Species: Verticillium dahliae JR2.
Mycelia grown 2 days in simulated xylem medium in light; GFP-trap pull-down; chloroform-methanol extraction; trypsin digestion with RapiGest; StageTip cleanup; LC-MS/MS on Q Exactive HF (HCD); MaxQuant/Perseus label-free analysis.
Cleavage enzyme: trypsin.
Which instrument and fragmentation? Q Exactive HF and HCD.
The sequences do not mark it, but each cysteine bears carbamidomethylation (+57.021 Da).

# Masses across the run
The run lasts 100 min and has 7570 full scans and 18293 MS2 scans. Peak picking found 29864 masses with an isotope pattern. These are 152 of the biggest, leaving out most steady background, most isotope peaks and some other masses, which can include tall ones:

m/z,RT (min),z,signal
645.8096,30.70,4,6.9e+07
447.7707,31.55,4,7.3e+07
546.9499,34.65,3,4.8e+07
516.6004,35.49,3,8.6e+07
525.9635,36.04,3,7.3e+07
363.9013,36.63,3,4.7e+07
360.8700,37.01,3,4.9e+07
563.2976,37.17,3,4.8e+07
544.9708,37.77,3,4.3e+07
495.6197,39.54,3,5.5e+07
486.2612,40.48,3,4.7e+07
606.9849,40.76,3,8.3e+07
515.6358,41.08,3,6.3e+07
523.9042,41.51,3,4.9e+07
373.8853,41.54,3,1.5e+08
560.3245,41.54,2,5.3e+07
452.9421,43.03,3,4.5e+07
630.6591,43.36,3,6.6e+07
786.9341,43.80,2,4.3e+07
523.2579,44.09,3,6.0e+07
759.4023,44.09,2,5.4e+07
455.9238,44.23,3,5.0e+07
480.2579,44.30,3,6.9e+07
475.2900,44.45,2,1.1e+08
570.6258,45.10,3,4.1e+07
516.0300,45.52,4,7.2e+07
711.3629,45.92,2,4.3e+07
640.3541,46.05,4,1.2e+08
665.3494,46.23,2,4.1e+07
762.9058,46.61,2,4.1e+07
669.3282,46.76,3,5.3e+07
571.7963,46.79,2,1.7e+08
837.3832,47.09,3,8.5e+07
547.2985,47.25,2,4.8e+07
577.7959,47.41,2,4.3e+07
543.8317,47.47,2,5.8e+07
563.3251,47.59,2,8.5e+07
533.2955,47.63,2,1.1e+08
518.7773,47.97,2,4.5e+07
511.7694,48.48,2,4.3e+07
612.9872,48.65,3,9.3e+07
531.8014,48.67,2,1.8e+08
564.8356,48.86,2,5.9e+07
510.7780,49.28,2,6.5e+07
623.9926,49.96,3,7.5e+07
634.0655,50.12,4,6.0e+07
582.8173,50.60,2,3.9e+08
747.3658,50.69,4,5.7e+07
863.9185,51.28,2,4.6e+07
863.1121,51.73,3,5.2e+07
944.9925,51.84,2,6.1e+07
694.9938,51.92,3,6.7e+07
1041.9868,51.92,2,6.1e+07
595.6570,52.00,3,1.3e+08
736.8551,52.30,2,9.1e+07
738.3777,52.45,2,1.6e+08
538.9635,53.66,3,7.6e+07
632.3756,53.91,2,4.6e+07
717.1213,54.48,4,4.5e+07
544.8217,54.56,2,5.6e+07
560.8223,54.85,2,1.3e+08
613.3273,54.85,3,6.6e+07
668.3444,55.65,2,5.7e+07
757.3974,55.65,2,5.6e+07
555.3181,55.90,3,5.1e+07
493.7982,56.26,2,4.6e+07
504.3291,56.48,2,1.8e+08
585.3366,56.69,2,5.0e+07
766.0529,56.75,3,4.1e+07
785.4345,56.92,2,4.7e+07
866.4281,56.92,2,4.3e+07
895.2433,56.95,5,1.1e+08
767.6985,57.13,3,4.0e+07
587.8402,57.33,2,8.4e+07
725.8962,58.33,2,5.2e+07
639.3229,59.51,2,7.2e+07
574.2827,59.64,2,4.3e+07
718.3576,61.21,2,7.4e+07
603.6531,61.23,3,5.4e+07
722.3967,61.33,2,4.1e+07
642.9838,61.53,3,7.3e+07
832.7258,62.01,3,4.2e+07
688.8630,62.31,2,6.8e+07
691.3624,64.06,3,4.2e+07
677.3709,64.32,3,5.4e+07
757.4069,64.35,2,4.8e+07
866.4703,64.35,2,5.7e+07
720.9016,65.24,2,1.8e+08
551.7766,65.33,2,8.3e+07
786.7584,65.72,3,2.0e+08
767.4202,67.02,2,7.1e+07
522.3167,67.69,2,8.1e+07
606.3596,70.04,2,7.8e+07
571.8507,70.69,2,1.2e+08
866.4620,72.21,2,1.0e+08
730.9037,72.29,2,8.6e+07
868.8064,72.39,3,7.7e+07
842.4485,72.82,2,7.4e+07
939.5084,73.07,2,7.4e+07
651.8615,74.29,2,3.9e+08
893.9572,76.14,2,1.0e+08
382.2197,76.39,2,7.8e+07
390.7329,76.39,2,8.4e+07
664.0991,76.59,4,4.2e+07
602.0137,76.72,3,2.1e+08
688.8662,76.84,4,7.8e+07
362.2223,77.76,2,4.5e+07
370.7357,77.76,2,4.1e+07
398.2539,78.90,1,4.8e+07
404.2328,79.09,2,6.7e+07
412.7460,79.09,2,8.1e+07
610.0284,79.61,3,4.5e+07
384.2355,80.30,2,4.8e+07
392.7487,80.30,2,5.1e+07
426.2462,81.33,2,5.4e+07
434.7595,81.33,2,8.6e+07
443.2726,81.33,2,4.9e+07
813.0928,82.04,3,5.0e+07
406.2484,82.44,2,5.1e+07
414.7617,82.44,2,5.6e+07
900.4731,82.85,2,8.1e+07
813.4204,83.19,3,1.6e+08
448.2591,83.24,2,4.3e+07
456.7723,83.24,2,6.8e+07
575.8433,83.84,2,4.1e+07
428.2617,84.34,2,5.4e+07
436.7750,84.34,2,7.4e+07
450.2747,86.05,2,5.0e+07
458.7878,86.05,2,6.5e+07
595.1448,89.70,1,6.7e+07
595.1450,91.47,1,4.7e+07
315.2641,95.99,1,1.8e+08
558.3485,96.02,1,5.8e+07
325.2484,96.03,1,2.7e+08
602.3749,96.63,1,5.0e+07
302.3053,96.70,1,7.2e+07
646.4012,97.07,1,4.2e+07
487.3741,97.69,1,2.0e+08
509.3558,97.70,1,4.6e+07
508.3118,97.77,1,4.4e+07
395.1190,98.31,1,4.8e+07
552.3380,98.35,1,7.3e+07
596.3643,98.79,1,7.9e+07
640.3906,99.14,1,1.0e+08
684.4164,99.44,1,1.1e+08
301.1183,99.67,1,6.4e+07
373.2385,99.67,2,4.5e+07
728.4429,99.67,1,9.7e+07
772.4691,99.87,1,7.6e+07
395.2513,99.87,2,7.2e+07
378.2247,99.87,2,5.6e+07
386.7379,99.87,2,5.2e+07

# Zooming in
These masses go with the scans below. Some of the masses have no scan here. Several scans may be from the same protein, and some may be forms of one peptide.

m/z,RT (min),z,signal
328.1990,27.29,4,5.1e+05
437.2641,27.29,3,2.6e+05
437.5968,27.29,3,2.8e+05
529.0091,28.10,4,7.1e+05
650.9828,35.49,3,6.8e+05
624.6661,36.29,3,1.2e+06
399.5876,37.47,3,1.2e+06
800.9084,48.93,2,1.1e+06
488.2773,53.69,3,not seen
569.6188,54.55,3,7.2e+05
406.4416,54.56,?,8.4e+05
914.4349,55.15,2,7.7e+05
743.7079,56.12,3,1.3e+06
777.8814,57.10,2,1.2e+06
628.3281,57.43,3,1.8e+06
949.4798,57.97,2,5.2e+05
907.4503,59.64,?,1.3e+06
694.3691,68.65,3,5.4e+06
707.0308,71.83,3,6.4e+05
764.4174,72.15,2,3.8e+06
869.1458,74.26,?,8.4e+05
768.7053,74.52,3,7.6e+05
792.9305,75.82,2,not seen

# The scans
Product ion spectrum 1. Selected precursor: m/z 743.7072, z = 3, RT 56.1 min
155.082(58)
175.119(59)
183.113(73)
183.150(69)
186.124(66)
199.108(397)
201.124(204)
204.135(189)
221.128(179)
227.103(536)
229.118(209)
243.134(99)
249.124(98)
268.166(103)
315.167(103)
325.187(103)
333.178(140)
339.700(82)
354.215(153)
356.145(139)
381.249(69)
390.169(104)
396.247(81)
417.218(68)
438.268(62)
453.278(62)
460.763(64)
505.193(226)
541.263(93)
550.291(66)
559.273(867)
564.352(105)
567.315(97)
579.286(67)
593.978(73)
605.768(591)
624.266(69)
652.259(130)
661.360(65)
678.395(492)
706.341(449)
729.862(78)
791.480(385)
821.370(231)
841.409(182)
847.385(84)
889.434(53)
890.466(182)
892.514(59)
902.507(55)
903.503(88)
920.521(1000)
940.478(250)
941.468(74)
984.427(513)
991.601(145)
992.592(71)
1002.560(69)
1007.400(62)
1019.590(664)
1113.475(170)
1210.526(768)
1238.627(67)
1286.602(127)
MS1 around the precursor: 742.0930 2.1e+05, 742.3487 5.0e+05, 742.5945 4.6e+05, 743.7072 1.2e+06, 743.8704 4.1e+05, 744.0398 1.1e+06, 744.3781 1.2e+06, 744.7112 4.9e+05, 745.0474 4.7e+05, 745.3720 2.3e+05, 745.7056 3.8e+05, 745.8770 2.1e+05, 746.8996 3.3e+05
Assignment: KGPAPLNLEVPEYDFPEEGK
Probability: 0.99
Source protein: Cytochrome b-c1 complex subunit Rieske, mitochondrial (BJF96_g3603, A0A2J8D5G8)
Interpreted peaks: y2 (204.135); y3 (333.178); y5 (559.273); y6 (706.341); y7 (821.370); y8 (984.427); y9 (1113.475); y10 (1210.526); y10(2+) (605.768); b2 (186.124); b4 (354.215); b6 (564.352); b7 (678.395); b7(2+) (339.700); b8 (791.480); b8(2+) (396.247); b9 (920.521); b9(2+) (460.763); b10 (1019.590); y3-18 (315.167); y5-18 (541.263); b9-18 (902.507); b9-17 (903.503); b10-17 (1002.560); a10 (991.601); GP internal (155.082); PE-28 internal (199.108); EV-28 internal (201.124); PE internal (227.103); EV internal (229.118); LE internal (243.134); PLN internal (325.187); PEE internal (356.145); PEY internal (390.169); PEYD internal (505.193); PLNLE internal (567.315); PEYDF internal (652.259)

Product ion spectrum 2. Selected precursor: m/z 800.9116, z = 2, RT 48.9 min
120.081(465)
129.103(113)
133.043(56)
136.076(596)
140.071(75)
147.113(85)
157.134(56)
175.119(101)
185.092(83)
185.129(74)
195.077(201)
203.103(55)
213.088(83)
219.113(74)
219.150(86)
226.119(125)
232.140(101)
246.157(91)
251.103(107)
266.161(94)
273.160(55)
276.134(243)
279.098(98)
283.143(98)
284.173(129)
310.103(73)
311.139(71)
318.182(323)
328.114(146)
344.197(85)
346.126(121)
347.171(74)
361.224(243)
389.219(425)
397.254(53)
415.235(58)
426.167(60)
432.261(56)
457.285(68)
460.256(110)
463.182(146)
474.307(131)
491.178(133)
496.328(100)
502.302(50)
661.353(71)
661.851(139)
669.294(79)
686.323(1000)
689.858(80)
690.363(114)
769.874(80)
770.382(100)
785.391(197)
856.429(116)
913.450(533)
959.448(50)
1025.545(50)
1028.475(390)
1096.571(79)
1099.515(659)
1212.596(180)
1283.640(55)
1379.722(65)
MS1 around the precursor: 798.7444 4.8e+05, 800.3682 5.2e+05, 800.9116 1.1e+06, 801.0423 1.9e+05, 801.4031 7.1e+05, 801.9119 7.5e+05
Assignment: LGFAIADGAVPNNEGR
Probability: 0.99
Source protein: Alanine--tRNA ligase (ALA1, A0A2J8DPF8)
Interpreted peaks: y1 (175.119); y2 (232.140); y6 (686.323); y7 (785.391); y8 (856.429); y9 (913.450); y10 (1028.475); y11 (1099.515); y12 (1212.596); y13 (1283.640); b3 (318.182); b4 (389.219); b5 (502.302); y6-17 (669.294); a4 (361.224); a5 (474.307); AI-28 internal (157.134); AI internal (185.129); FA internal (219.113); GFA internal (276.134); imm F (120.081)

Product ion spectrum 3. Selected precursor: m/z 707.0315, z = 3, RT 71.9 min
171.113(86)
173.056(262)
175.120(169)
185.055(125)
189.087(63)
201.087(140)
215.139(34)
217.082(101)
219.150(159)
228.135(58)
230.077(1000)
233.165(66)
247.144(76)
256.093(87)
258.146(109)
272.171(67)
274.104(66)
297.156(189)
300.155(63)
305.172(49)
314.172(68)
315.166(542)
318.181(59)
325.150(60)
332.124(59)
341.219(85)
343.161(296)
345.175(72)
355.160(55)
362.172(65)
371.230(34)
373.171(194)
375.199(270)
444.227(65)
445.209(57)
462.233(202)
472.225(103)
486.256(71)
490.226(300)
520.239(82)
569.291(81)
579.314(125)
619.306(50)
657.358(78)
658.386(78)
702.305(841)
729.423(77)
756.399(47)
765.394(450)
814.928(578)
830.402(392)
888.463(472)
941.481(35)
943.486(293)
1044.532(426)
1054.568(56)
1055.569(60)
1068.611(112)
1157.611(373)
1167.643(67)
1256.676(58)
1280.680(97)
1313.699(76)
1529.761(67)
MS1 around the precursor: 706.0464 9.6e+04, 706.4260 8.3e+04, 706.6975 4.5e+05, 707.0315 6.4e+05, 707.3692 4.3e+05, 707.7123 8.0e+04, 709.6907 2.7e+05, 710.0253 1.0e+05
Assignment: N[Deamidated]GGLFVDTGVLTLKPDDAER as its M+1 isotope
Probability: 0.90
Source protein: Urg3 (BJF96_g6093, A0A2J8C0K6)
Interpreted peaks: y1 (175.120); y3 (375.199); y6 (702.305); y7 (830.402); y8 (943.486); y9 (1044.532); y10 (1157.611); y10(2+) (579.314); y11 (1256.676); y12 (1313.699); y12(2+) (657.358); y14(2+) (765.394); y16(2+) (888.463); b2 (173.056); b3 (230.077); b4 (343.161); b5 (490.226); b16(2+) (814.928); b4-18 (325.150); b5-18 (472.225); a4 (315.166); a5 (462.233); GL internal (171.113); DT-28 internal (189.087); AE internal (201.087); LT internal (215.139); DT internal (217.082); FV-28 internal (219.150); GGL internal (228.135); FV internal (247.144); DTG-18 internal (256.093); TGV internal (258.146); DTG internal (274.104); GLF internal (318.181); FVD internal (362.172); TGVL internal (371.230); VDTG internal (373.171)

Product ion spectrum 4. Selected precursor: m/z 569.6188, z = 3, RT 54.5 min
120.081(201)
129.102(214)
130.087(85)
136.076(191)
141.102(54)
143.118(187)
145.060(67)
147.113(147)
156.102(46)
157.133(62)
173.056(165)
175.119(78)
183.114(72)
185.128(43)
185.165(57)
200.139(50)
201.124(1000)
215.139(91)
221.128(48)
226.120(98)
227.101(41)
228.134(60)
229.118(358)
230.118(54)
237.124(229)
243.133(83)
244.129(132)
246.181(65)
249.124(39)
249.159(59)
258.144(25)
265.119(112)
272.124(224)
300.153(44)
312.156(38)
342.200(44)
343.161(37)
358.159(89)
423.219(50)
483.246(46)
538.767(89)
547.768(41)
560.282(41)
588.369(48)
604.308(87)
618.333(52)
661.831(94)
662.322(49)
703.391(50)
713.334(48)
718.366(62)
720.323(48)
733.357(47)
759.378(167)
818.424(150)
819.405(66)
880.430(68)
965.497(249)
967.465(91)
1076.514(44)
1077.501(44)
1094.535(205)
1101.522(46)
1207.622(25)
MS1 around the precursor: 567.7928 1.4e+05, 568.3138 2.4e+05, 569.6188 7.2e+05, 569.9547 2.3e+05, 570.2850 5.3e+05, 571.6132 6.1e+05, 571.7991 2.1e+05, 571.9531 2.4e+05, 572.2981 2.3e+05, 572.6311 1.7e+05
Assignment: DGVIDIEFDDDKVVK
Probability: 0.99
Source protein: Proteasome subunit beta (VDGE_01374, A0A444RV20)
Interpreted peaks: y1 (147.113); y2 (246.181); y5 (588.369); y6 (703.391); y7 (818.424); y8 (965.497); y8(2+) (483.246); y9 (1094.535); y9(2+) (547.768); y10 (1207.622); y10(2+) (604.308); y11(2+) (661.831); y12(2+) (718.366); b2 (173.056); b3 (272.124); y1-18 (129.102); y1-17 (130.087); y9-18 (1076.514); y9-17 (1077.501); y9-18(2+) (538.767); y13-17(2+) (759.378); a2 (145.060); a3 (244.129); IDI internal (342.200); DIE internal (358.159); imm F (120.081)

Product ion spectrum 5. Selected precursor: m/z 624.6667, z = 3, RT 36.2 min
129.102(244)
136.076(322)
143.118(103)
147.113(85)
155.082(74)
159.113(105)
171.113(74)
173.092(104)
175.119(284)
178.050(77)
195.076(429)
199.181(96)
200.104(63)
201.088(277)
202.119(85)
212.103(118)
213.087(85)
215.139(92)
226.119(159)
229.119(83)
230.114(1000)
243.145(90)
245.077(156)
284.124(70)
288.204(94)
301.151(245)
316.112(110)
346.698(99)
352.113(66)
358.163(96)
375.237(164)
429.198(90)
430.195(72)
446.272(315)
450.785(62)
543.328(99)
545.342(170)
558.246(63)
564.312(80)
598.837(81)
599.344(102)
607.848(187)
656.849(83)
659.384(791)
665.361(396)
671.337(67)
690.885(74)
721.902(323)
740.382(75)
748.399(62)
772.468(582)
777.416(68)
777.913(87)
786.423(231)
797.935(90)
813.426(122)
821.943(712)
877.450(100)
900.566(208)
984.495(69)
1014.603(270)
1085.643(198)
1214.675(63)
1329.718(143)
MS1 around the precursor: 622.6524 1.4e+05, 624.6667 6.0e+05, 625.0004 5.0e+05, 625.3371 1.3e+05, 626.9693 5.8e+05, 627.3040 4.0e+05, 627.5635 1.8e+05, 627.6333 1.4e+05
Assignment: TQAEIDEANKINVASLR
Probability: 0.99
Source protein: Cytochrome b-c1 complex subunit Rieske, mitochondrial (BJF96_g3603, A0A2J8D5G8)
Interpreted peaks: y1 (175.119); y2 (288.204); y3 (375.237); y4 (446.272); y5 (545.342); y6 (659.384); y7 (772.468); y8 (900.566); y8(2+) (450.785); y9 (1014.603); y10 (1085.643); y10(2+) (543.328); y11(2+) (607.848); y12 (1329.718); y12(2+) (665.361); y13(2+) (721.902); y14(2+) (786.423); y15(2+) (821.943); b2 (230.114); b3 (301.151); b4 (430.195); y11-18(2+) (598.837); y12-17(2+) (656.849); y14-18(2+) (777.416); y14-17(2+) (777.913); y15-17(2+) (813.426); b2-18 (212.103); b2-17 (213.087); b3-17 (284.124); b14-18(2+) (740.382); a2 (202.119); VA-28 internal (143.118); VA internal (171.113); AE-28 internal (173.092); QA internal (200.104); AE internal (201.088); ID internal (229.119); NK internal (243.145); DE internal (245.077); DEA internal (316.112); EID internal (358.163); AEID internal (429.198); y11-18(2+) isotope (599.344)

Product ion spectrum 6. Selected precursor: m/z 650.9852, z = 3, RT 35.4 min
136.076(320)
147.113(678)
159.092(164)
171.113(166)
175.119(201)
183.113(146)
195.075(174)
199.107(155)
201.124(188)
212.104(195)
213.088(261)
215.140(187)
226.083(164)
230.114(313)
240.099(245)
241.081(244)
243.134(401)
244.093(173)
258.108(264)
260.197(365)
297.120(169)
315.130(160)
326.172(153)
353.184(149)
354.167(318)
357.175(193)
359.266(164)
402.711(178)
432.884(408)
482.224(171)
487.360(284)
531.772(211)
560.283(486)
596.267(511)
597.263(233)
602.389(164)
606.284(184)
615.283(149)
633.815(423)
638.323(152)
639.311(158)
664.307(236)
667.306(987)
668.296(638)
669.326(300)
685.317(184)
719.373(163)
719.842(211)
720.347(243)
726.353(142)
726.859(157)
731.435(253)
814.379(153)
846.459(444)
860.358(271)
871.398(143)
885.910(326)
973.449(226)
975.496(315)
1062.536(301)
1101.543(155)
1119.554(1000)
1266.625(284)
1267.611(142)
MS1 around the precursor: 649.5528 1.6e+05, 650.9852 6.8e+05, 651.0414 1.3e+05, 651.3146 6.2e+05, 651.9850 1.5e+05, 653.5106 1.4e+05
Assignment: QELENAFGSEDEDKVIK
Probability: 0.99
Source protein: Ribosome maturation protein SDO1/SBDS N-terminal domain-containing protein (BJF96_g7430, A0A2J8BWQ4)
Interpreted peaks: y1 (147.113); y2 (260.197); y3 (359.266); y4 (487.360); y5 (602.389); y6 (731.435); y7 (846.459); y8 (975.496); y9 (1062.536); y9(2+) (531.772); y10 (1119.554); y10(2+) (560.283); y11 (1266.625); y11(2+) (633.815); y12(2+) (669.326); y13(2+) (726.353); b2 (258.108); b6 (685.317); y10-18 (1101.543); b2-18 (240.099); b2-17 (241.081); b3-18 (353.184); b3-17 (354.167); b4-18 (482.224); b5-18 (596.267); b6-18 (667.306); b6-17 (668.296); b7-18 (814.379); b8-18 (871.398); a2 (230.114); EL-28 internal (215.140); EN-18 internal (226.083); EL internal (243.134); EN internal (244.093); ENA-18 internal (297.120); ENA internal (315.130); LEN internal (357.175); y13(2+) isotope (726.859)

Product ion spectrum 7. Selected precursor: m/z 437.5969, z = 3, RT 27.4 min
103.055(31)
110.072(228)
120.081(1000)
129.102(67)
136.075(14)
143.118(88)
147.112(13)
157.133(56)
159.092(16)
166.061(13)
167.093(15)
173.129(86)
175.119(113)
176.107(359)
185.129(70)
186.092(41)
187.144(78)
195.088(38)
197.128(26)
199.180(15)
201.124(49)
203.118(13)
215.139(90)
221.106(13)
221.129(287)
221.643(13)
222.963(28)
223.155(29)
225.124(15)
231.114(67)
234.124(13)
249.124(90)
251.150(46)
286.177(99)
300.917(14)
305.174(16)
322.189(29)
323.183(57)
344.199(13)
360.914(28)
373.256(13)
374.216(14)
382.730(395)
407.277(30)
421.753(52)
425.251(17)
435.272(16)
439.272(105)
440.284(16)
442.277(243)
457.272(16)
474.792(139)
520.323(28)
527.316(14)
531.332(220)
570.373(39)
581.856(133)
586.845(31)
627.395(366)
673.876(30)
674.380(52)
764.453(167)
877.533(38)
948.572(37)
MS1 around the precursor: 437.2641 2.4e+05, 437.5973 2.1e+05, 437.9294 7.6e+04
Assignment: FTLALHGKPGIR as its M+1 isotope
Probability: 0.99
Source protein: Alpha N-terminal protein methyltransferase 1 (VDGE_30149, A0A444RYE9)
Interpreted peaks: y1 (175.119); y4 (442.277); y4(2+) (221.643); y5 (570.373); y6 (627.395); y7 (764.453); y7(2+) (382.730); y8 (877.533); y8(2+) (439.272); y9 (948.572); y9(2+) (474.792); y10(2+) (531.332); y11(2+) (581.856); b2 (249.124); y4-17 (425.251); y7-17(2+) (374.216); b2-18 (231.114); b3-18 (344.199); a2 (221.129); LA-28 internal (157.133); HG-28 internal (167.093); LA internal (185.129); TL-28 internal (187.144); HG internal (195.088); TL-18 internal (197.128); TL internal (215.139); LH-28 internal (223.155); LH internal (251.150); TLA internal (286.177); ALH internal (322.189); HGK internal (323.183); LALH internal (435.272); imm H (110.072); imm F (120.081)

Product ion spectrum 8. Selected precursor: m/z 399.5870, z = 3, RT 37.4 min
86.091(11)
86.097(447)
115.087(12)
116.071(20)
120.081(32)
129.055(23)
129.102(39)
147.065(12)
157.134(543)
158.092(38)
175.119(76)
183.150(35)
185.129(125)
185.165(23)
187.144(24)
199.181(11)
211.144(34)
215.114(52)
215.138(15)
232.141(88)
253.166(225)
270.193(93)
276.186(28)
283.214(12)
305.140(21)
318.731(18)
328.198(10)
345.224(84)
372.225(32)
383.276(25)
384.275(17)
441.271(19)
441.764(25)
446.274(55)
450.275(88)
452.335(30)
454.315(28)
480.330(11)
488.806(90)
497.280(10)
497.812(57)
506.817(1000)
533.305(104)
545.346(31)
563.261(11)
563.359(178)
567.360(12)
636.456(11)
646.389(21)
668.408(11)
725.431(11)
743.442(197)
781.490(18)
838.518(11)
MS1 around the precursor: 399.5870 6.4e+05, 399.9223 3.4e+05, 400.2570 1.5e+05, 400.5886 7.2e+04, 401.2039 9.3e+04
Assignment: ALLRPLSTLGR
Probability: 0.99
Source protein: RNA polymerase II-associated protein (BJF96_g9972, A0A2J8DS90)
Interpreted peaks: y1 (175.119); y2 (232.141); y3 (345.224); y4 (446.274); y5 (533.305); y6 (646.389); y7 (743.442); y7(2+) (372.225); y8(2+) (450.275); y9(2+) (506.817); y10(2+) (563.359); b2 (185.129); b4 (454.315); b5(2+) (276.186); y1-17 (158.092); y2-17 (215.114); y3-17 (328.198); y7-18 (725.431); y8-18(2+) (441.271); y8-17(2+) (441.764); y9-18(2+) (497.812); a2 (157.134); PL-28 internal (183.150); TL-28 internal (187.144); PL internal (211.144); TL internal (215.138); LR internal (270.193); LLR internal (383.276); LLRP internal (480.330); imm L/I (86.097)

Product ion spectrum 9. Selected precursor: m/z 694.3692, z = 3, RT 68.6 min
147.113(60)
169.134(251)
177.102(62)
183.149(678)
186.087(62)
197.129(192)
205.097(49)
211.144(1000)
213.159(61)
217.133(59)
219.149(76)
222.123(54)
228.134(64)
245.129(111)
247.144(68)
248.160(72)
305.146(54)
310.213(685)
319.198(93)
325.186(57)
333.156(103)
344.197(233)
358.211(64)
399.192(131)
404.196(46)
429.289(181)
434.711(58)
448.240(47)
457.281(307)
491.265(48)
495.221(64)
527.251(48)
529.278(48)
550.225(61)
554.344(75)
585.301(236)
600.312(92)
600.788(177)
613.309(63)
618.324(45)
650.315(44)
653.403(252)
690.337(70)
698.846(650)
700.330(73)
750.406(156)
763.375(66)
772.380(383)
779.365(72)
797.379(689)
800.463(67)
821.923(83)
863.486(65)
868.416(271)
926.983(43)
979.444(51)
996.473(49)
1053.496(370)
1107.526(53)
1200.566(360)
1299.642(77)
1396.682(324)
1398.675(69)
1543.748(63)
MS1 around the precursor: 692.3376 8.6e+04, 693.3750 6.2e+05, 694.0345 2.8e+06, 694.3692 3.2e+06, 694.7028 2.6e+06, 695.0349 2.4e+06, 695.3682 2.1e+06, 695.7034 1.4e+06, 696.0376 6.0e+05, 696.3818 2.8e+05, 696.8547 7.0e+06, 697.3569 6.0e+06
Assignment: no peptide assigned

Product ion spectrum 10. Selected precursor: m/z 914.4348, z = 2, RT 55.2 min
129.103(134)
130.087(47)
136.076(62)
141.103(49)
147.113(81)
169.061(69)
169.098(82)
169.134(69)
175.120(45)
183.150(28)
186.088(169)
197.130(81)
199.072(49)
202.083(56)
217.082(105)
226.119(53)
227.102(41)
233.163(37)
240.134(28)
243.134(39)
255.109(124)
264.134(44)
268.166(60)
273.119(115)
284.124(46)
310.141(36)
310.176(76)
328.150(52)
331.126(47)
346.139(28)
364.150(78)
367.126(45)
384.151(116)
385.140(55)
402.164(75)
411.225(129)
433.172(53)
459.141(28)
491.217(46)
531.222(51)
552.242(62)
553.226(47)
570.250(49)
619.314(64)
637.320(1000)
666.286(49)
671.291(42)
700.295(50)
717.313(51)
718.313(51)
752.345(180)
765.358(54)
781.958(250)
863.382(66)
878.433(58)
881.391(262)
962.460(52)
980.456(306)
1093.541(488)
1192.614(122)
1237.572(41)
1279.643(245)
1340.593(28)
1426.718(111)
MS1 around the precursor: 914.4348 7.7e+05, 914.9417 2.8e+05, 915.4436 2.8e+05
Assignment: ANSEFSVLVEDPETYK
Probability: 0.99
Source protein: Ribosome maturation protein SDO1/SBDS N-terminal domain-containing protein (BJF96_g7430, A0A2J8BWQ4)
Interpreted peaks: y1 (147.113); y2 (310.176); y3 (411.225); y5 (637.320); y6 (752.345); y7 (881.391); y8 (980.456); y9 (1093.541); y10 (1192.614); y11 (1279.643); y12 (1426.718); b2 (186.088); b3 (273.119); b4 (402.164); y1-18 (129.103); y1-17 (130.087); y5-18 (619.314); y7-18 (863.382); b2-17 (169.061); b3-18 (255.109); b4-18 (384.151); b4-17 (385.140); b5-18 (531.222); b7-18 (717.313); b7-17 (718.313); SE-18 internal (199.072); NS internal (202.083); SE internal (217.082); PE internal (227.102); PET-18 internal (310.141); PET internal (328.150); NSE internal (331.126); SEF-18 internal (346.139); SEF internal (364.150); PETY internal (491.217); imm Y (136.076)

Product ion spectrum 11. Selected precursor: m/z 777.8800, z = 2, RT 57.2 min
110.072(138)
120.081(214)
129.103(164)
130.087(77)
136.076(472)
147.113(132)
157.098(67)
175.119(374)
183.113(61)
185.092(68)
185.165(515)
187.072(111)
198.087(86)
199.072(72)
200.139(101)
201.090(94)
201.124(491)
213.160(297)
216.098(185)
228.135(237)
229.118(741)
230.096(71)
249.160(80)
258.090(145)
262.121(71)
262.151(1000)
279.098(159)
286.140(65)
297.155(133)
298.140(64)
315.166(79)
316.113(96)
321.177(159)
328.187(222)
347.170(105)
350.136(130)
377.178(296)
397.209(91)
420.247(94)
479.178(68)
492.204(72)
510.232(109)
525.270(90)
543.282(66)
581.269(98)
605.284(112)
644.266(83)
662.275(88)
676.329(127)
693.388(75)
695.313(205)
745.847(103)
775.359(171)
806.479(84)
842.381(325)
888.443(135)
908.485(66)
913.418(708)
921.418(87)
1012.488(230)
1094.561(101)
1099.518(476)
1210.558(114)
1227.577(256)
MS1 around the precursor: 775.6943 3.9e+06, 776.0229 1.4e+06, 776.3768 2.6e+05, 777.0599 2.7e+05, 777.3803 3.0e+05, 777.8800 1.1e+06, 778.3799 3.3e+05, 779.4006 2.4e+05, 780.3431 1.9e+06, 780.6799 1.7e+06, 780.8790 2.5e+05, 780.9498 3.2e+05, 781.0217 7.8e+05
Assignment: DLVQSVAFNAYGDR
Probability: 0.99
Source protein: Nucleoporin SEH1 (BJF96_g2447, A0AA44WNK8)
Interpreted peaks: y1 (175.119); y3 (347.170); y4 (510.232); y5 (581.269); y6 (695.313); y7 (842.381); y8 (913.418); y9 (1012.488); y10 (1099.518); y11 (1227.577); b2 (229.118); b3 (328.187); b5 (543.282); y11-17 (1210.558); y11-18(2+) (605.284); b5-18 (525.270); a2 (201.124); LV-28 internal (185.165); QS-18 internal (198.087); VQ-28 internal (200.139); LV internal (213.160); QS internal (216.098); VQ internal (228.135); FN internal (262.121); VQS-18 internal (297.155); VQS internal (315.166); imm F (120.081); imm Y (136.076)

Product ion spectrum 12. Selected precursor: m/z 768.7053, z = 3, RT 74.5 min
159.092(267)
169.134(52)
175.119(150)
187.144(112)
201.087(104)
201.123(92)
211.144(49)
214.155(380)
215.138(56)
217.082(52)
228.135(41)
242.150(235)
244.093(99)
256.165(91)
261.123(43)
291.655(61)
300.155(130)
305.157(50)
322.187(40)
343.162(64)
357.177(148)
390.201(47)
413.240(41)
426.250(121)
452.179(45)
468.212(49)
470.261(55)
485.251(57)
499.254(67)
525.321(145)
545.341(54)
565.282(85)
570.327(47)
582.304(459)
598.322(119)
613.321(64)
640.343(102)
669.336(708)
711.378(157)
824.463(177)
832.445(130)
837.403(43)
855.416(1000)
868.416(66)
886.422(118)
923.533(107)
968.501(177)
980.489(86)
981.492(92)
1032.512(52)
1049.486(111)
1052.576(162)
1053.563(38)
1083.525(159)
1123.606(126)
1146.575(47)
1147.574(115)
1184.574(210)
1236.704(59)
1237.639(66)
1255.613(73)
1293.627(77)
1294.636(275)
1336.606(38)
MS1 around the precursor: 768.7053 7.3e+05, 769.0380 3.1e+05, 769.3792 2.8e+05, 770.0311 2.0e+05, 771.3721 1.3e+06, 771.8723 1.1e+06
Assignment: AALQDVSSNYATDIWSPYFR
Probability: 0.99
Source protein: Alanine--tRNA ligase (ALA1, A0A2J8DPF8)
Interpreted peaks: y1 (175.119); y2 (322.187); y3 (485.251); y4 (582.304); y4(2+) (291.655); y5 (669.336); y6 (855.416); y7 (968.501); y8 (1083.525); y9 (1184.574); y10 (1255.613); b3 (256.165); b5 (499.254); b6 (598.322); b9 (886.422); b10 (1049.486); b13 (1336.606); y2-17 (305.157); y4-17 (565.282); y6-18 (837.403); b9-18 (868.416); a6 (570.327); LQ-28 internal (214.155); TD internal (217.082); LQ internal (242.150); QD internal (244.093); PY internal (261.123); QDV internal (343.162); LQD internal (357.177); SSNY internal (452.179); imm W (159.092)

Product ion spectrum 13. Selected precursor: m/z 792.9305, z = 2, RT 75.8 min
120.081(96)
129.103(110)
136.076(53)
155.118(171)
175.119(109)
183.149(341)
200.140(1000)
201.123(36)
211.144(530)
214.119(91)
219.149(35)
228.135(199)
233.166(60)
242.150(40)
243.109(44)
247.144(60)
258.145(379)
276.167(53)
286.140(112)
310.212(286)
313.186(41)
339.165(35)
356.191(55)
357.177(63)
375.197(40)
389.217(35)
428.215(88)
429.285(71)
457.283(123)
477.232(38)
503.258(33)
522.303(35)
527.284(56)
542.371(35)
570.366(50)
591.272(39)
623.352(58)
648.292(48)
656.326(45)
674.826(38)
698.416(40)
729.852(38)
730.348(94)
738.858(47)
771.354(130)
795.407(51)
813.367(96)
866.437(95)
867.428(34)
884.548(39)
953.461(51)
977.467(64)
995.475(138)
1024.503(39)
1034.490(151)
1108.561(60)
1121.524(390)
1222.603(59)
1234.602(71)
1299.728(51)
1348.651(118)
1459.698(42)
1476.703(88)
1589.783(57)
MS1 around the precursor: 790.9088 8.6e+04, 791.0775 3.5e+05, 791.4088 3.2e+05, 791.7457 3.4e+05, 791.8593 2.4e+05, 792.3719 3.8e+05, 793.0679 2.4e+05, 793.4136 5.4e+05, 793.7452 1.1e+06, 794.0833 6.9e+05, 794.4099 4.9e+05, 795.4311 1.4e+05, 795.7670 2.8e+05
Assignment: none found

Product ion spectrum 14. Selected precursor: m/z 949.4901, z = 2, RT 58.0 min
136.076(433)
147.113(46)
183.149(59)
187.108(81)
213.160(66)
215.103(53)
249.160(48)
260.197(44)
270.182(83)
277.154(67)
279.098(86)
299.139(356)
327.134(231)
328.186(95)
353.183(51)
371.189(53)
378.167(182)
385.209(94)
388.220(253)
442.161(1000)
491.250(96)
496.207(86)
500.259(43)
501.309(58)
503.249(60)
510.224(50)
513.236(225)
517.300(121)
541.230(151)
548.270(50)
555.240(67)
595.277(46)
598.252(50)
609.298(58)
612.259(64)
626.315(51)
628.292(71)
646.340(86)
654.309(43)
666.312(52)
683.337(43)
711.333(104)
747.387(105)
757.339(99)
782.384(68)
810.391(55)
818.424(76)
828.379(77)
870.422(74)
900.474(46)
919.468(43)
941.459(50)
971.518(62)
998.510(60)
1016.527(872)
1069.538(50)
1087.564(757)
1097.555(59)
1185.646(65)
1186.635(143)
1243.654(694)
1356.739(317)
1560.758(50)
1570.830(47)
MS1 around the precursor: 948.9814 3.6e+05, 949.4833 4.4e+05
Assignment: YYDVLGVAPTATEQELK as its M+1 isotope
Probability: 0.99
Source protein: Mitochondrial protein import protein MAS5 (BJF96_g2164, A0A2J8DVJ7)
Interpreted peaks: y1 (147.113); y2 (260.197); y4 (517.300); y5 (646.340); y6 (747.387); y7 (818.424); y8 (919.468); y9 (1016.527); y10 (1087.564); y11 (1186.635); y12 (1243.654); y13 (1356.739); y15 (1570.830); b2 (327.134); b3 (442.161); b4 (541.230); b5 (654.309); b6 (711.333); y9-18 (998.510); y9-17(2+) (500.259); a2 (299.139); a4 (513.236); a5 (626.315); a6 (683.337); DV-28 internal (187.108); VL internal (213.160); DV internal (215.103); VLG internal (270.182); YD internal (279.098); DVL internal (328.186); YDV internal (378.167); DVLG internal (385.209); YDVL internal (491.250); PTATEQ internal (628.292); imm Y (136.076)

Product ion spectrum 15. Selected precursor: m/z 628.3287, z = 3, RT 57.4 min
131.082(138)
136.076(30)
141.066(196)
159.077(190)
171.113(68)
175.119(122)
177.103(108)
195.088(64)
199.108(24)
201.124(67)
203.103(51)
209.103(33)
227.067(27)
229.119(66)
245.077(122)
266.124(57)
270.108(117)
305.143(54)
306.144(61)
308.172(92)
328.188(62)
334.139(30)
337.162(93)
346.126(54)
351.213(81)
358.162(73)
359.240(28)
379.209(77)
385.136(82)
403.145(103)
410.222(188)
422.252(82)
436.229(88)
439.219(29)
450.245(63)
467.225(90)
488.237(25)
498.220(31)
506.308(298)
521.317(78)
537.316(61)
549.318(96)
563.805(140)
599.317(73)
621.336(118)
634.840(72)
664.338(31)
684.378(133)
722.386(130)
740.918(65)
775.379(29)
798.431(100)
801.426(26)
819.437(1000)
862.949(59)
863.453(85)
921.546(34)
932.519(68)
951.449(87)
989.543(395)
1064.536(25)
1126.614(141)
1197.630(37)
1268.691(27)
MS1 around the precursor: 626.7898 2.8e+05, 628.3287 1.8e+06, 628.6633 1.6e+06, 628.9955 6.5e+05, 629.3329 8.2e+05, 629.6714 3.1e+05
Assignment: GTEDIVAAHGIPTDFLAR
Probability: 0.99
Source protein: RuvB-like helicase 1 (VDGE_07006, A0A444SBC5)
Interpreted peaks: y1 (175.119); y3 (359.240); y4 (506.308); y5 (621.336); y6 (722.386); y7 (819.437); y7(2+) (410.222); y8 (932.519); y9 (989.543); y10 (1126.614); y10(2+) (563.805); y11 (1197.630); y11(2+) (599.317); y12 (1268.691); y12(2+) (634.840); y13(2+) (684.378); y14(2+) (740.918); y15(2+) (798.431); y16(2+) (862.949); b2 (159.077); b4 (403.145); b10 (951.449); b11 (1064.536); y7-18 (801.426); b2-18 (141.066); b3-18 (270.108); b4-18 (385.136); b5-18 (498.220); b10-18(2+) (467.225); a2 (131.082); VA internal (171.113); HG internal (195.088); PT internal (199.108); DI-28 internal (201.124); AH internal (209.103); ED-18 internal (227.067); DI internal (229.119); ED internal (245.077); AHG internal (266.124); HGI internal (308.172); DIV internal (328.188); AAHG internal (337.162); TED internal (346.126); EDI internal (358.162); VAAH internal (379.209); y16(2+) isotope (863.453)

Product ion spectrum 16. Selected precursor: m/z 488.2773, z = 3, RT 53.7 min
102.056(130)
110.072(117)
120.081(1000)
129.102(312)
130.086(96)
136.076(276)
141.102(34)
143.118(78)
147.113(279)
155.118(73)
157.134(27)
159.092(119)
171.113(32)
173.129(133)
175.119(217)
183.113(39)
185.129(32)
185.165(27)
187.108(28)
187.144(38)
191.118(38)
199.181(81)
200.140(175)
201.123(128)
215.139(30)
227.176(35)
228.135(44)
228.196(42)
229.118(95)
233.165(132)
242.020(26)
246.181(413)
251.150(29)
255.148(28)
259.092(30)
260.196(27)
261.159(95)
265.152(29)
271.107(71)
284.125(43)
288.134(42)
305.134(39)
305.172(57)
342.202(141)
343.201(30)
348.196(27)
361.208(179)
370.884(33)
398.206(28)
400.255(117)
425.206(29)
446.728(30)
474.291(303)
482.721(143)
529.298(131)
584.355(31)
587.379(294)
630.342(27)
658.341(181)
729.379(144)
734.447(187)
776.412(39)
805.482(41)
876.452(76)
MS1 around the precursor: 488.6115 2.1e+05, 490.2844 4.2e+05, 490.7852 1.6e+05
Assignment: KSAIEEAFLLDVK
Probability: 0.99
Source protein: Cap binding protein (BJF96_g6006, A0AA44WFD7)
Interpreted peaks: y1 (147.113); y2 (246.181); y3 (361.208); y4 (474.291); y5 (587.379); y6 (734.447); y7 (805.482); b4 (400.255); b5 (529.298); b5(2+) (265.152); b6 (658.341); b7 (729.379); b8 (876.452); y1-18 (129.102); y1-17 (130.086); y3-18 (343.201); a6 (630.342); AI-28 internal (157.134); AI internal (185.129); LL-28 internal (199.181); LD-28 internal (201.123); LL internal (227.176); LD internal (229.118); FL-28 internal (233.165); EE internal (259.092); FL internal (261.159); LLD internal (342.202); imm E (102.056); imm F (120.081)

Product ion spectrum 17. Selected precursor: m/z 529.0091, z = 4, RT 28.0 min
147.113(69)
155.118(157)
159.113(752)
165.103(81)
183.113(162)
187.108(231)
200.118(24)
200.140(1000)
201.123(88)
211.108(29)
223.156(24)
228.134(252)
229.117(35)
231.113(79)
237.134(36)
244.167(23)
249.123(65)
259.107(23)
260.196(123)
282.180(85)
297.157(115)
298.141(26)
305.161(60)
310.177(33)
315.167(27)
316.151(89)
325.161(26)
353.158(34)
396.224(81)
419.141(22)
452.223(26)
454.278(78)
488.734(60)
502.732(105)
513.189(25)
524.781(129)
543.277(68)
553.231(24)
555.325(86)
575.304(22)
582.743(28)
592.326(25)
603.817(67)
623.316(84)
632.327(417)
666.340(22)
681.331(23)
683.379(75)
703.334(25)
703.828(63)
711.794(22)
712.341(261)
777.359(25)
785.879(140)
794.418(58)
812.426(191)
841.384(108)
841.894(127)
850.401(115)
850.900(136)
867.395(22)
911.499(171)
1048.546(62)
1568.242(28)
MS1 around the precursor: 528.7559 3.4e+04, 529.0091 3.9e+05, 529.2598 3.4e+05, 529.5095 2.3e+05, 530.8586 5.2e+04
Assignment: NISVEFCGGTHVEQTGHIK
Probability: 0.99
Source protein: Alanine--tRNA ligase (ALA1, A0A2J8DPF8)
Interpreted peaks: y1 (147.113); y2 (260.196); y4 (454.278); y5 (555.325); y6 (683.379); y7 (812.426); y8 (911.499); y9 (1048.546); y9(2+) (524.781); y10(2+) (575.304); y11(2+) (603.817); y12(2+) (632.327); y13(2+) (712.341); y14(2+) (785.879); y15(2+) (850.401); b2 (228.134); b3 (315.167); b5 (543.277); y7-18 (794.418); y12-18(2+) (623.316); y13-18(2+) (703.334); y13-17(2+) (703.828); y14-17(2+) (777.359); y15-18(2+) (841.384); b2-17 (211.108); b3-18 (297.157); b3-17 (298.141); b4-18 (396.224); a2 (200.140); SV-28 internal (159.113); IS-18 internal (183.113); SV internal (187.108); IS internal (201.123); VE internal (229.117); HV internal (237.134); SVE internal (316.151); GGTH internal (353.158); y15(2+) isotope (850.900)

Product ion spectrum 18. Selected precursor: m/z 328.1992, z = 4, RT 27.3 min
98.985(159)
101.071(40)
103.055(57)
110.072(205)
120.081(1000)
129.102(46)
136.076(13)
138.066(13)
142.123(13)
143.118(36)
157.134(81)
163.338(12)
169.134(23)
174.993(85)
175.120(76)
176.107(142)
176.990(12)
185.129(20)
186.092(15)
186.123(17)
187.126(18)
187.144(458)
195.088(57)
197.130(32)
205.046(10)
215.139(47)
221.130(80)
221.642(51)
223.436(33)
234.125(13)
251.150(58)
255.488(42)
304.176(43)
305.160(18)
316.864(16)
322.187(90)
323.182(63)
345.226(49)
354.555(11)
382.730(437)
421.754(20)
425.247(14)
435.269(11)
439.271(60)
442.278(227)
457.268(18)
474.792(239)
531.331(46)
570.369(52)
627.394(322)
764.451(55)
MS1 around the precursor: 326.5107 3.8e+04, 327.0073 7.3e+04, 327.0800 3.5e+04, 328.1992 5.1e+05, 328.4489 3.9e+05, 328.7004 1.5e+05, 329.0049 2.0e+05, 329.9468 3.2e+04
Assignment: FTLALHGKPGIR
Probability: 0.99
Source protein: Alpha N-terminal protein methyltransferase 1 (VDGE_30149, A0A444RYE9)
Interpreted peaks: y1 (175.120); y3 (345.226); y4 (442.278); y4(2+) (221.642); y5 (570.369); y6 (627.394); y7 (764.451); y7(2+) (382.730); y7(3+) (255.488); y8(2+) (439.271); y9(2+) (474.792); y9(3+) (316.864); y10(2+) (531.331); y10(3+) (354.555); y4-17 (425.247); a2 (221.130); LA-28 internal (157.134); LA internal (185.129); GK internal (186.123); TL-28 internal (187.144); HG internal (195.088); TL-18 internal (197.130); TL internal (215.139); LH internal (251.150); ALH internal (322.187); HGK internal (323.182); LALH internal (435.269); imm H (110.072); imm F (120.081)

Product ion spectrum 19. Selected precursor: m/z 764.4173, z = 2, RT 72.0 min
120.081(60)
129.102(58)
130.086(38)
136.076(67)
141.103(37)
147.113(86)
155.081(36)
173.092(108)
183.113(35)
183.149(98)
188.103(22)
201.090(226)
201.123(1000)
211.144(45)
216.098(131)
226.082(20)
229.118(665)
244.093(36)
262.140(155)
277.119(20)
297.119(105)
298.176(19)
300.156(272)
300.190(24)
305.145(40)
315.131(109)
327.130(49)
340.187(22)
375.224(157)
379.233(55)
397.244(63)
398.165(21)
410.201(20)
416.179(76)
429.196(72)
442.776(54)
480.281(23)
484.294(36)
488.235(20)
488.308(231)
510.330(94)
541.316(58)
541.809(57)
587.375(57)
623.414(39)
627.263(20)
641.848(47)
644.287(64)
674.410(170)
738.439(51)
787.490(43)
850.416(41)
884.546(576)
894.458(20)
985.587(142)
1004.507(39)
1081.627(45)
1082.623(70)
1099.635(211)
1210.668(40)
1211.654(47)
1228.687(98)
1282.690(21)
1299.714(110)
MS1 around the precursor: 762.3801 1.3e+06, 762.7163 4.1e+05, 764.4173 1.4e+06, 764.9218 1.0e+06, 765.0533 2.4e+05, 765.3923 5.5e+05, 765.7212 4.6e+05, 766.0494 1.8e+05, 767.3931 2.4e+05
Assignment: DIAENTPISVILDK
Probability: 0.99
Source protein: Alanine--tRNA ligase (ALA1, A0A2J8DPF8)
Interpreted peaks: y1 (147.113); y2 (262.140); y3 (375.224); y4 (488.308); y5 (587.375); y6 (674.410); y7 (787.490); y8 (884.546); y8(2+) (442.776); y9 (985.587); y10 (1099.635); y11 (1228.687); y12 (1299.714); b2 (229.118); b3 (300.156); b4 (429.196); b6 (644.287); y1-18 (129.102); y1-17 (130.086); y9-18(2+) (484.294); y10-18 (1081.627); y10-18(2+) (541.316); y10-17(2+) (541.809); y11-18 (1210.668); y11-17 (1211.654); y12-17 (1282.690); y12-17(2+) (641.848); b6-17 (627.263); a2 (201.123); PI-28 internal (183.149); NT-28 internal (188.103); PI internal (211.144); NT internal (216.098); EN-18 internal (226.082); EN internal (244.093); AEN-18 internal (297.119); PIS internal (298.176); ISV internal (300.190); AEN internal (315.131); PISV internal (397.244); AENT internal (416.179); PISVI internal (510.330); PISVIL internal (623.414)

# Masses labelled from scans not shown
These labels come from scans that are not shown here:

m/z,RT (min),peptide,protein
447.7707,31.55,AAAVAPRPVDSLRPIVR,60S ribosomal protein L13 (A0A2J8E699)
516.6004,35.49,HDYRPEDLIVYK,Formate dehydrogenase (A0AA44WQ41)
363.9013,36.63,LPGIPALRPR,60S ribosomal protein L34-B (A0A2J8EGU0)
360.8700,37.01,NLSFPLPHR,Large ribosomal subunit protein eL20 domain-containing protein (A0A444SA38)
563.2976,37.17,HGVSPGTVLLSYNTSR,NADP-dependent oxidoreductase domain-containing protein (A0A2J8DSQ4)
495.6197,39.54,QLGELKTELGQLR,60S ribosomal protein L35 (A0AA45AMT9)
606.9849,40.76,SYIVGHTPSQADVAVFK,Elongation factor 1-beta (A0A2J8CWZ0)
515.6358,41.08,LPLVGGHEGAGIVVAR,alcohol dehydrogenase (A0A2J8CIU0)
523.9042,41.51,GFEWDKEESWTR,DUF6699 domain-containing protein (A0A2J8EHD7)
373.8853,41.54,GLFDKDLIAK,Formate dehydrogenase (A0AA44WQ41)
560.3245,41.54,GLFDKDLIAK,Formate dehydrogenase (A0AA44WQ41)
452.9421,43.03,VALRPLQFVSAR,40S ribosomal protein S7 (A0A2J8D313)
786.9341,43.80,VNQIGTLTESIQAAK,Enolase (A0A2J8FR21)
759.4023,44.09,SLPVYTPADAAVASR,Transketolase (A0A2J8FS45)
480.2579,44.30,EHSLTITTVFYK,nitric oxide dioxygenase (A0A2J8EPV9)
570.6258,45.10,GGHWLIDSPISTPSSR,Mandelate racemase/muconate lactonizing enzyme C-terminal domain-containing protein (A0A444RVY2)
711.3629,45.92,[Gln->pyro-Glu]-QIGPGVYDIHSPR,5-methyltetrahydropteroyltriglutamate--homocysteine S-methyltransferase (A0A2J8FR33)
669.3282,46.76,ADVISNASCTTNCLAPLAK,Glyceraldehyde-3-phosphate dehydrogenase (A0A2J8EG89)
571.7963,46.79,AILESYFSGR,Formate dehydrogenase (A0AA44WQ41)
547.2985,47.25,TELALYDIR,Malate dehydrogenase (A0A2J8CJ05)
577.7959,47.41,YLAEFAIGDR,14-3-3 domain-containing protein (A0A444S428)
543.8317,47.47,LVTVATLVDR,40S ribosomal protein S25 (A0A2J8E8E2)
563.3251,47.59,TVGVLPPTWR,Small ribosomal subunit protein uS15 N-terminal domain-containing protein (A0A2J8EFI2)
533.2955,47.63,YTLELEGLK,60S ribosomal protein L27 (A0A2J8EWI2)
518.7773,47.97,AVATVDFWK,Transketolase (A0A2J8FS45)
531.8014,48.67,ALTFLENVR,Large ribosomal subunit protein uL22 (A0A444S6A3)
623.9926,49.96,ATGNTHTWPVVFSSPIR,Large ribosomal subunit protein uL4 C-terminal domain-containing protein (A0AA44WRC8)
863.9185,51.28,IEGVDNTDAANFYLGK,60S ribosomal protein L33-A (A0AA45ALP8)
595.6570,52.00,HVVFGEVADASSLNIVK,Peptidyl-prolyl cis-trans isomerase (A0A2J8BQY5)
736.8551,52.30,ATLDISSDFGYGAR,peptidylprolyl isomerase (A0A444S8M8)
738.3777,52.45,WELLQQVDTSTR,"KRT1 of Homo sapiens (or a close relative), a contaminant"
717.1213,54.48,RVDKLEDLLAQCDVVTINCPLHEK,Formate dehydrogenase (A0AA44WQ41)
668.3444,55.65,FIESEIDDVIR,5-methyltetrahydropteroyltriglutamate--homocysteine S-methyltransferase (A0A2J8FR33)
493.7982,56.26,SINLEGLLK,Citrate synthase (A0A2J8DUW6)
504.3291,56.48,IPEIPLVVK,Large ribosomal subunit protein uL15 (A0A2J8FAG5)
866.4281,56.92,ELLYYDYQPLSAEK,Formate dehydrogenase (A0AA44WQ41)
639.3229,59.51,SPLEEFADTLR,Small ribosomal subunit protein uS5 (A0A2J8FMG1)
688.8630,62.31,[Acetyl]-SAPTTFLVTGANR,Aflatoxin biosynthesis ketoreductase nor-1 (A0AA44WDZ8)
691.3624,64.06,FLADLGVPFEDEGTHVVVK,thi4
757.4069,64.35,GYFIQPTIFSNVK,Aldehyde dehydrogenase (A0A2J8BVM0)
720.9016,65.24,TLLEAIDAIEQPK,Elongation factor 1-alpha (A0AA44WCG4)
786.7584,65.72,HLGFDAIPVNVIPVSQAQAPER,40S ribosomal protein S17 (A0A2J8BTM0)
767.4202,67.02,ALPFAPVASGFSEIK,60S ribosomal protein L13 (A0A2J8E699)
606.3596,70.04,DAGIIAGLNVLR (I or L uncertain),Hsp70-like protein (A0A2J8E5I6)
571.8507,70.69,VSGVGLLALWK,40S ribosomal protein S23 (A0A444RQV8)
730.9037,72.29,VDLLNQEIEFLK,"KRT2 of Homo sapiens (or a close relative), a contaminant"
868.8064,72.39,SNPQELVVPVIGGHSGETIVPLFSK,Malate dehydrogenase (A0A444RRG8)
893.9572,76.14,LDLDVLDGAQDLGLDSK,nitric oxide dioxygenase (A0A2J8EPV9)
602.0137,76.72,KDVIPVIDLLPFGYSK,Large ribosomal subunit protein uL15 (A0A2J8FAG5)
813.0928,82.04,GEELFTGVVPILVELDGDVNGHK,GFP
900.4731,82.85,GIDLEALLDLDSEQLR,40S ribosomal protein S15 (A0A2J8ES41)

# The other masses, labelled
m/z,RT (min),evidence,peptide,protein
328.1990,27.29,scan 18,FTLALHGKPGIR,Alpha N-terminal protein methyltransferase 1 (A0A444RYE9)
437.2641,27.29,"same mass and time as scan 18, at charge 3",FTLALHGKPGIR,Alpha N-terminal protein methyltransferase 1 (A0A444RYE9)
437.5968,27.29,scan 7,FTLALHGKPGIR as its M+1 isotope,Alpha N-terminal protein methyltransferase 1 (A0A444RYE9)
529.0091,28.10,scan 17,NISVEFCGGTHVEQTGHIK,ALA1
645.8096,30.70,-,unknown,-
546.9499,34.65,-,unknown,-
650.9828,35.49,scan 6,QELENAFGSEDEDKVIK,Ribosome maturation protein SDO1/SBDS N-terminal domain-containing protein (A0A2J8BWQ4)
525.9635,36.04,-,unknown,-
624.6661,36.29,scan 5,TQAEIDEANKINVASLR,"Cytochrome b-c1 complex subunit Rieske, mitochondrial (A0A2J8D5G8)"
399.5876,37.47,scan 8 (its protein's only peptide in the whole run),ALLRPLSTLGR,RNA polymerase II-associated protein (A0A2J8DS90) (rests on one peptide)
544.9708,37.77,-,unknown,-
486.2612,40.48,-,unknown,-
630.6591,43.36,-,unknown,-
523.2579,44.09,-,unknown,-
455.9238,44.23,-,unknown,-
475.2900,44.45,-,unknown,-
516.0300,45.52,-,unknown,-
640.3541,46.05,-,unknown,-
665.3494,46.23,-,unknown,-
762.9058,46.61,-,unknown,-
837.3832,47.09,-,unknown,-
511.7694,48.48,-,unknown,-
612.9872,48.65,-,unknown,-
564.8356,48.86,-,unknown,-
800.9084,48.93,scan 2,LGFAIADGAVPNNEGR,ALA1
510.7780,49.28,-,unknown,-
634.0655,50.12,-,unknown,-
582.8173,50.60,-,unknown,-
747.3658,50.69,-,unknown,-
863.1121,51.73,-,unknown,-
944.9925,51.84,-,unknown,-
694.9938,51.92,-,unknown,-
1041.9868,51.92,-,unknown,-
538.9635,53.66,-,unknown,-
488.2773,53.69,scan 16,KSAIEEAFLLDVK,Cap binding protein (A0AA44WFD7)
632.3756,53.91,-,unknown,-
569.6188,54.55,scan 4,DGVIDIEFDDDKVVK,Proteasome subunit beta (A0A444RV20)
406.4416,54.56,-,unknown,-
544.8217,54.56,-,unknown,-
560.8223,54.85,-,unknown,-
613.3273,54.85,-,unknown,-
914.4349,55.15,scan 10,ANSEFSVLVEDPETYK,Ribosome maturation protein SDO1/SBDS N-terminal domain-containing protein (A0A2J8BWQ4)
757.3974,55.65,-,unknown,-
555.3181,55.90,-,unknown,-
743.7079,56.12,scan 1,KGPAPLNLEVPEYDFPEEGK,"Cytochrome b-c1 complex subunit Rieske, mitochondrial (A0A2J8D5G8)"
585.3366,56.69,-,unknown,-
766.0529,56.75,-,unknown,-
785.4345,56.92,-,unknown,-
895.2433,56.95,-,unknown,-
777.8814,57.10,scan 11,DLVQSVAFNAYGDR,Nucleoporin SEH1 (A0AA44WNK8)
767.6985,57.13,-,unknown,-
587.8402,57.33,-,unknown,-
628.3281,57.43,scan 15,GTEDIVAAHGIPTDFLAR,RuvB-like helicase 1 (A0A444SBC5)
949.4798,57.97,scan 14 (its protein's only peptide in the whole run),YYDVLGVAPTATEQELK as its M+1 isotope,Mitochondrial protein import protein MAS5 (A0A2J8DVJ7) (rests on one peptide)
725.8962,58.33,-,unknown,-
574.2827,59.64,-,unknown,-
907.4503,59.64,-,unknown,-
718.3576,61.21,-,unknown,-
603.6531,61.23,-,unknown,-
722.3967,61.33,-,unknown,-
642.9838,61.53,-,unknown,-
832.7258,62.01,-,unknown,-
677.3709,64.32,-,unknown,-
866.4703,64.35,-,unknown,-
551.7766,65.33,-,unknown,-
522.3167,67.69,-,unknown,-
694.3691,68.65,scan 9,unknown,-
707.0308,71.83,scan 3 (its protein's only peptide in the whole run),N[Deamidated]GGLFVDTGVLTLKPDDAER as its M+1 isotope,Urg3 (A0A2J8C0K6) (rests on one peptide)
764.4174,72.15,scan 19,DIAENTPISVILDK,ALA1
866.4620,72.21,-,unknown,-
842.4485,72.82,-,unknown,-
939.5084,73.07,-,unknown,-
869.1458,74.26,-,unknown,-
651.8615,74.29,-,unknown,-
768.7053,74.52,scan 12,AALQDVSSNYATDIWSPYFR,ALA1
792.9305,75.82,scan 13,unknown,-
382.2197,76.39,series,"probably a PEG-type polymer or detergent, in a series with steps of C2H4O",-
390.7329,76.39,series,"probably a PEG-type polymer or detergent, in a series with steps of C2H4O",-
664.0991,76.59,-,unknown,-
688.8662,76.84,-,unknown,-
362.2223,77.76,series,"probably a PEG-type polymer or detergent, in a series with steps of C2H4O",-
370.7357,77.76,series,"probably a PEG-type polymer or detergent, in a series with steps of C2H4O",-
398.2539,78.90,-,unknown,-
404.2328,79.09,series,"probably a PEG-type polymer or detergent, in a series with steps of C2H4O",-
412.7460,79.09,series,"probably a PEG-type polymer or detergent, in a series with steps of C2H4O",-
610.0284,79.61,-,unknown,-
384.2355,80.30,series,"probably a PEG-type polymer or detergent, in a series with steps of C2H4O",-
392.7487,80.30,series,"probably a PEG-type polymer or detergent, in a series with steps of C2H4O",-
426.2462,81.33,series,"probably a PEG-type polymer or detergent, in a series with steps of C2H4O",-
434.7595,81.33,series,"probably a PEG-type polymer or detergent, in a series with steps of C2H4O",-
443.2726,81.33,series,"probably a PEG-type polymer or detergent, in a series with steps of C2H4O",-
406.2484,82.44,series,"probably a PEG-type polymer or detergent, in a series with steps of C2H4O",-
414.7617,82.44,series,"probably a PEG-type polymer or detergent, in a series with steps of C2H4O",-
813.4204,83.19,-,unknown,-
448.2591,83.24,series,"probably a PEG-type polymer or detergent, in a series with steps of C2H4O",-
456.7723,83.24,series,"probably a PEG-type polymer or detergent, in a series with steps of C2H4O",-
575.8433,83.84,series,"probably a PEG-type polymer or detergent, in a series with steps of C2H4O",-
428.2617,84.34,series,"probably a PEG-type polymer or detergent, in a series with steps of C2H4O",-
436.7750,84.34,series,"probably a PEG-type polymer or detergent, in a series with steps of C2H4O",-
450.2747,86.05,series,"probably a PEG-type polymer or detergent, in a series with steps of C2H4O",-
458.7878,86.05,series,"probably a PEG-type polymer or detergent, in a series with steps of C2H4O",-
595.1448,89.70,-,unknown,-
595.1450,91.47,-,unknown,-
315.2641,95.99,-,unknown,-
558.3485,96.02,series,"probably a PEG-type polymer or detergent, in a series with steps of C2H4O",-
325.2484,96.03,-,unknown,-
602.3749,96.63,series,"probably a PEG-type polymer or detergent, in a series with steps of C2H4O",-
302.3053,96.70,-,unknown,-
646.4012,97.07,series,"probably a PEG-type polymer or detergent, in a series with steps of C2H4O",-
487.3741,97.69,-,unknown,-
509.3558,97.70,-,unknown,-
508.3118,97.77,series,"probably a PEG-type polymer or detergent, in a series with steps of C2H4O",-
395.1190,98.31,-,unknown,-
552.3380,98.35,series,"probably a PEG-type polymer or detergent, in a series with steps of C2H4O",-
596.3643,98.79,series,"probably a PEG-type polymer or detergent, in a series with steps of C2H4O",-
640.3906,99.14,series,"probably a PEG-type polymer or detergent, in a series with steps of C2H4O",-
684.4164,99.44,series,"probably a PEG-type polymer or detergent, in a series with steps of C2H4O",-
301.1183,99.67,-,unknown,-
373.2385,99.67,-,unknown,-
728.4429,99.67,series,"probably a PEG-type polymer or detergent, in a series with steps of C2H4O",-
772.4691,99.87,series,"probably a PEG-type polymer or detergent, in a series with steps of C2H4O",-
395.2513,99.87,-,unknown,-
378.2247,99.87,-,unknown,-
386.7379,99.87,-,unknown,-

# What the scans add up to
- Scans 1 and 5: 2 peptides of Cytochrome b-c1 complex subunit Rieske, mitochondrial (BJF96_g3603, A0A2J8D5G8). These scans cover residues 138-154 and 209-228 of its 232 residues.
- Scans 2, 12, 17 and 19: 4 peptides of Alanine--tRNA ligase (ALA1, A0A2J8DPF8). These scans cover residues 251-270, 307-322, 517-530 and 713-731 of its 956 residues.
- Scans 6 and 10: 2 peptides of Ribosome maturation protein SDO1/SBDS N-terminal domain-containing protein (BJF96_g7430, A0A2J8BWQ4). These scans cover residues 16-31 and 63-79 of its 109 residues.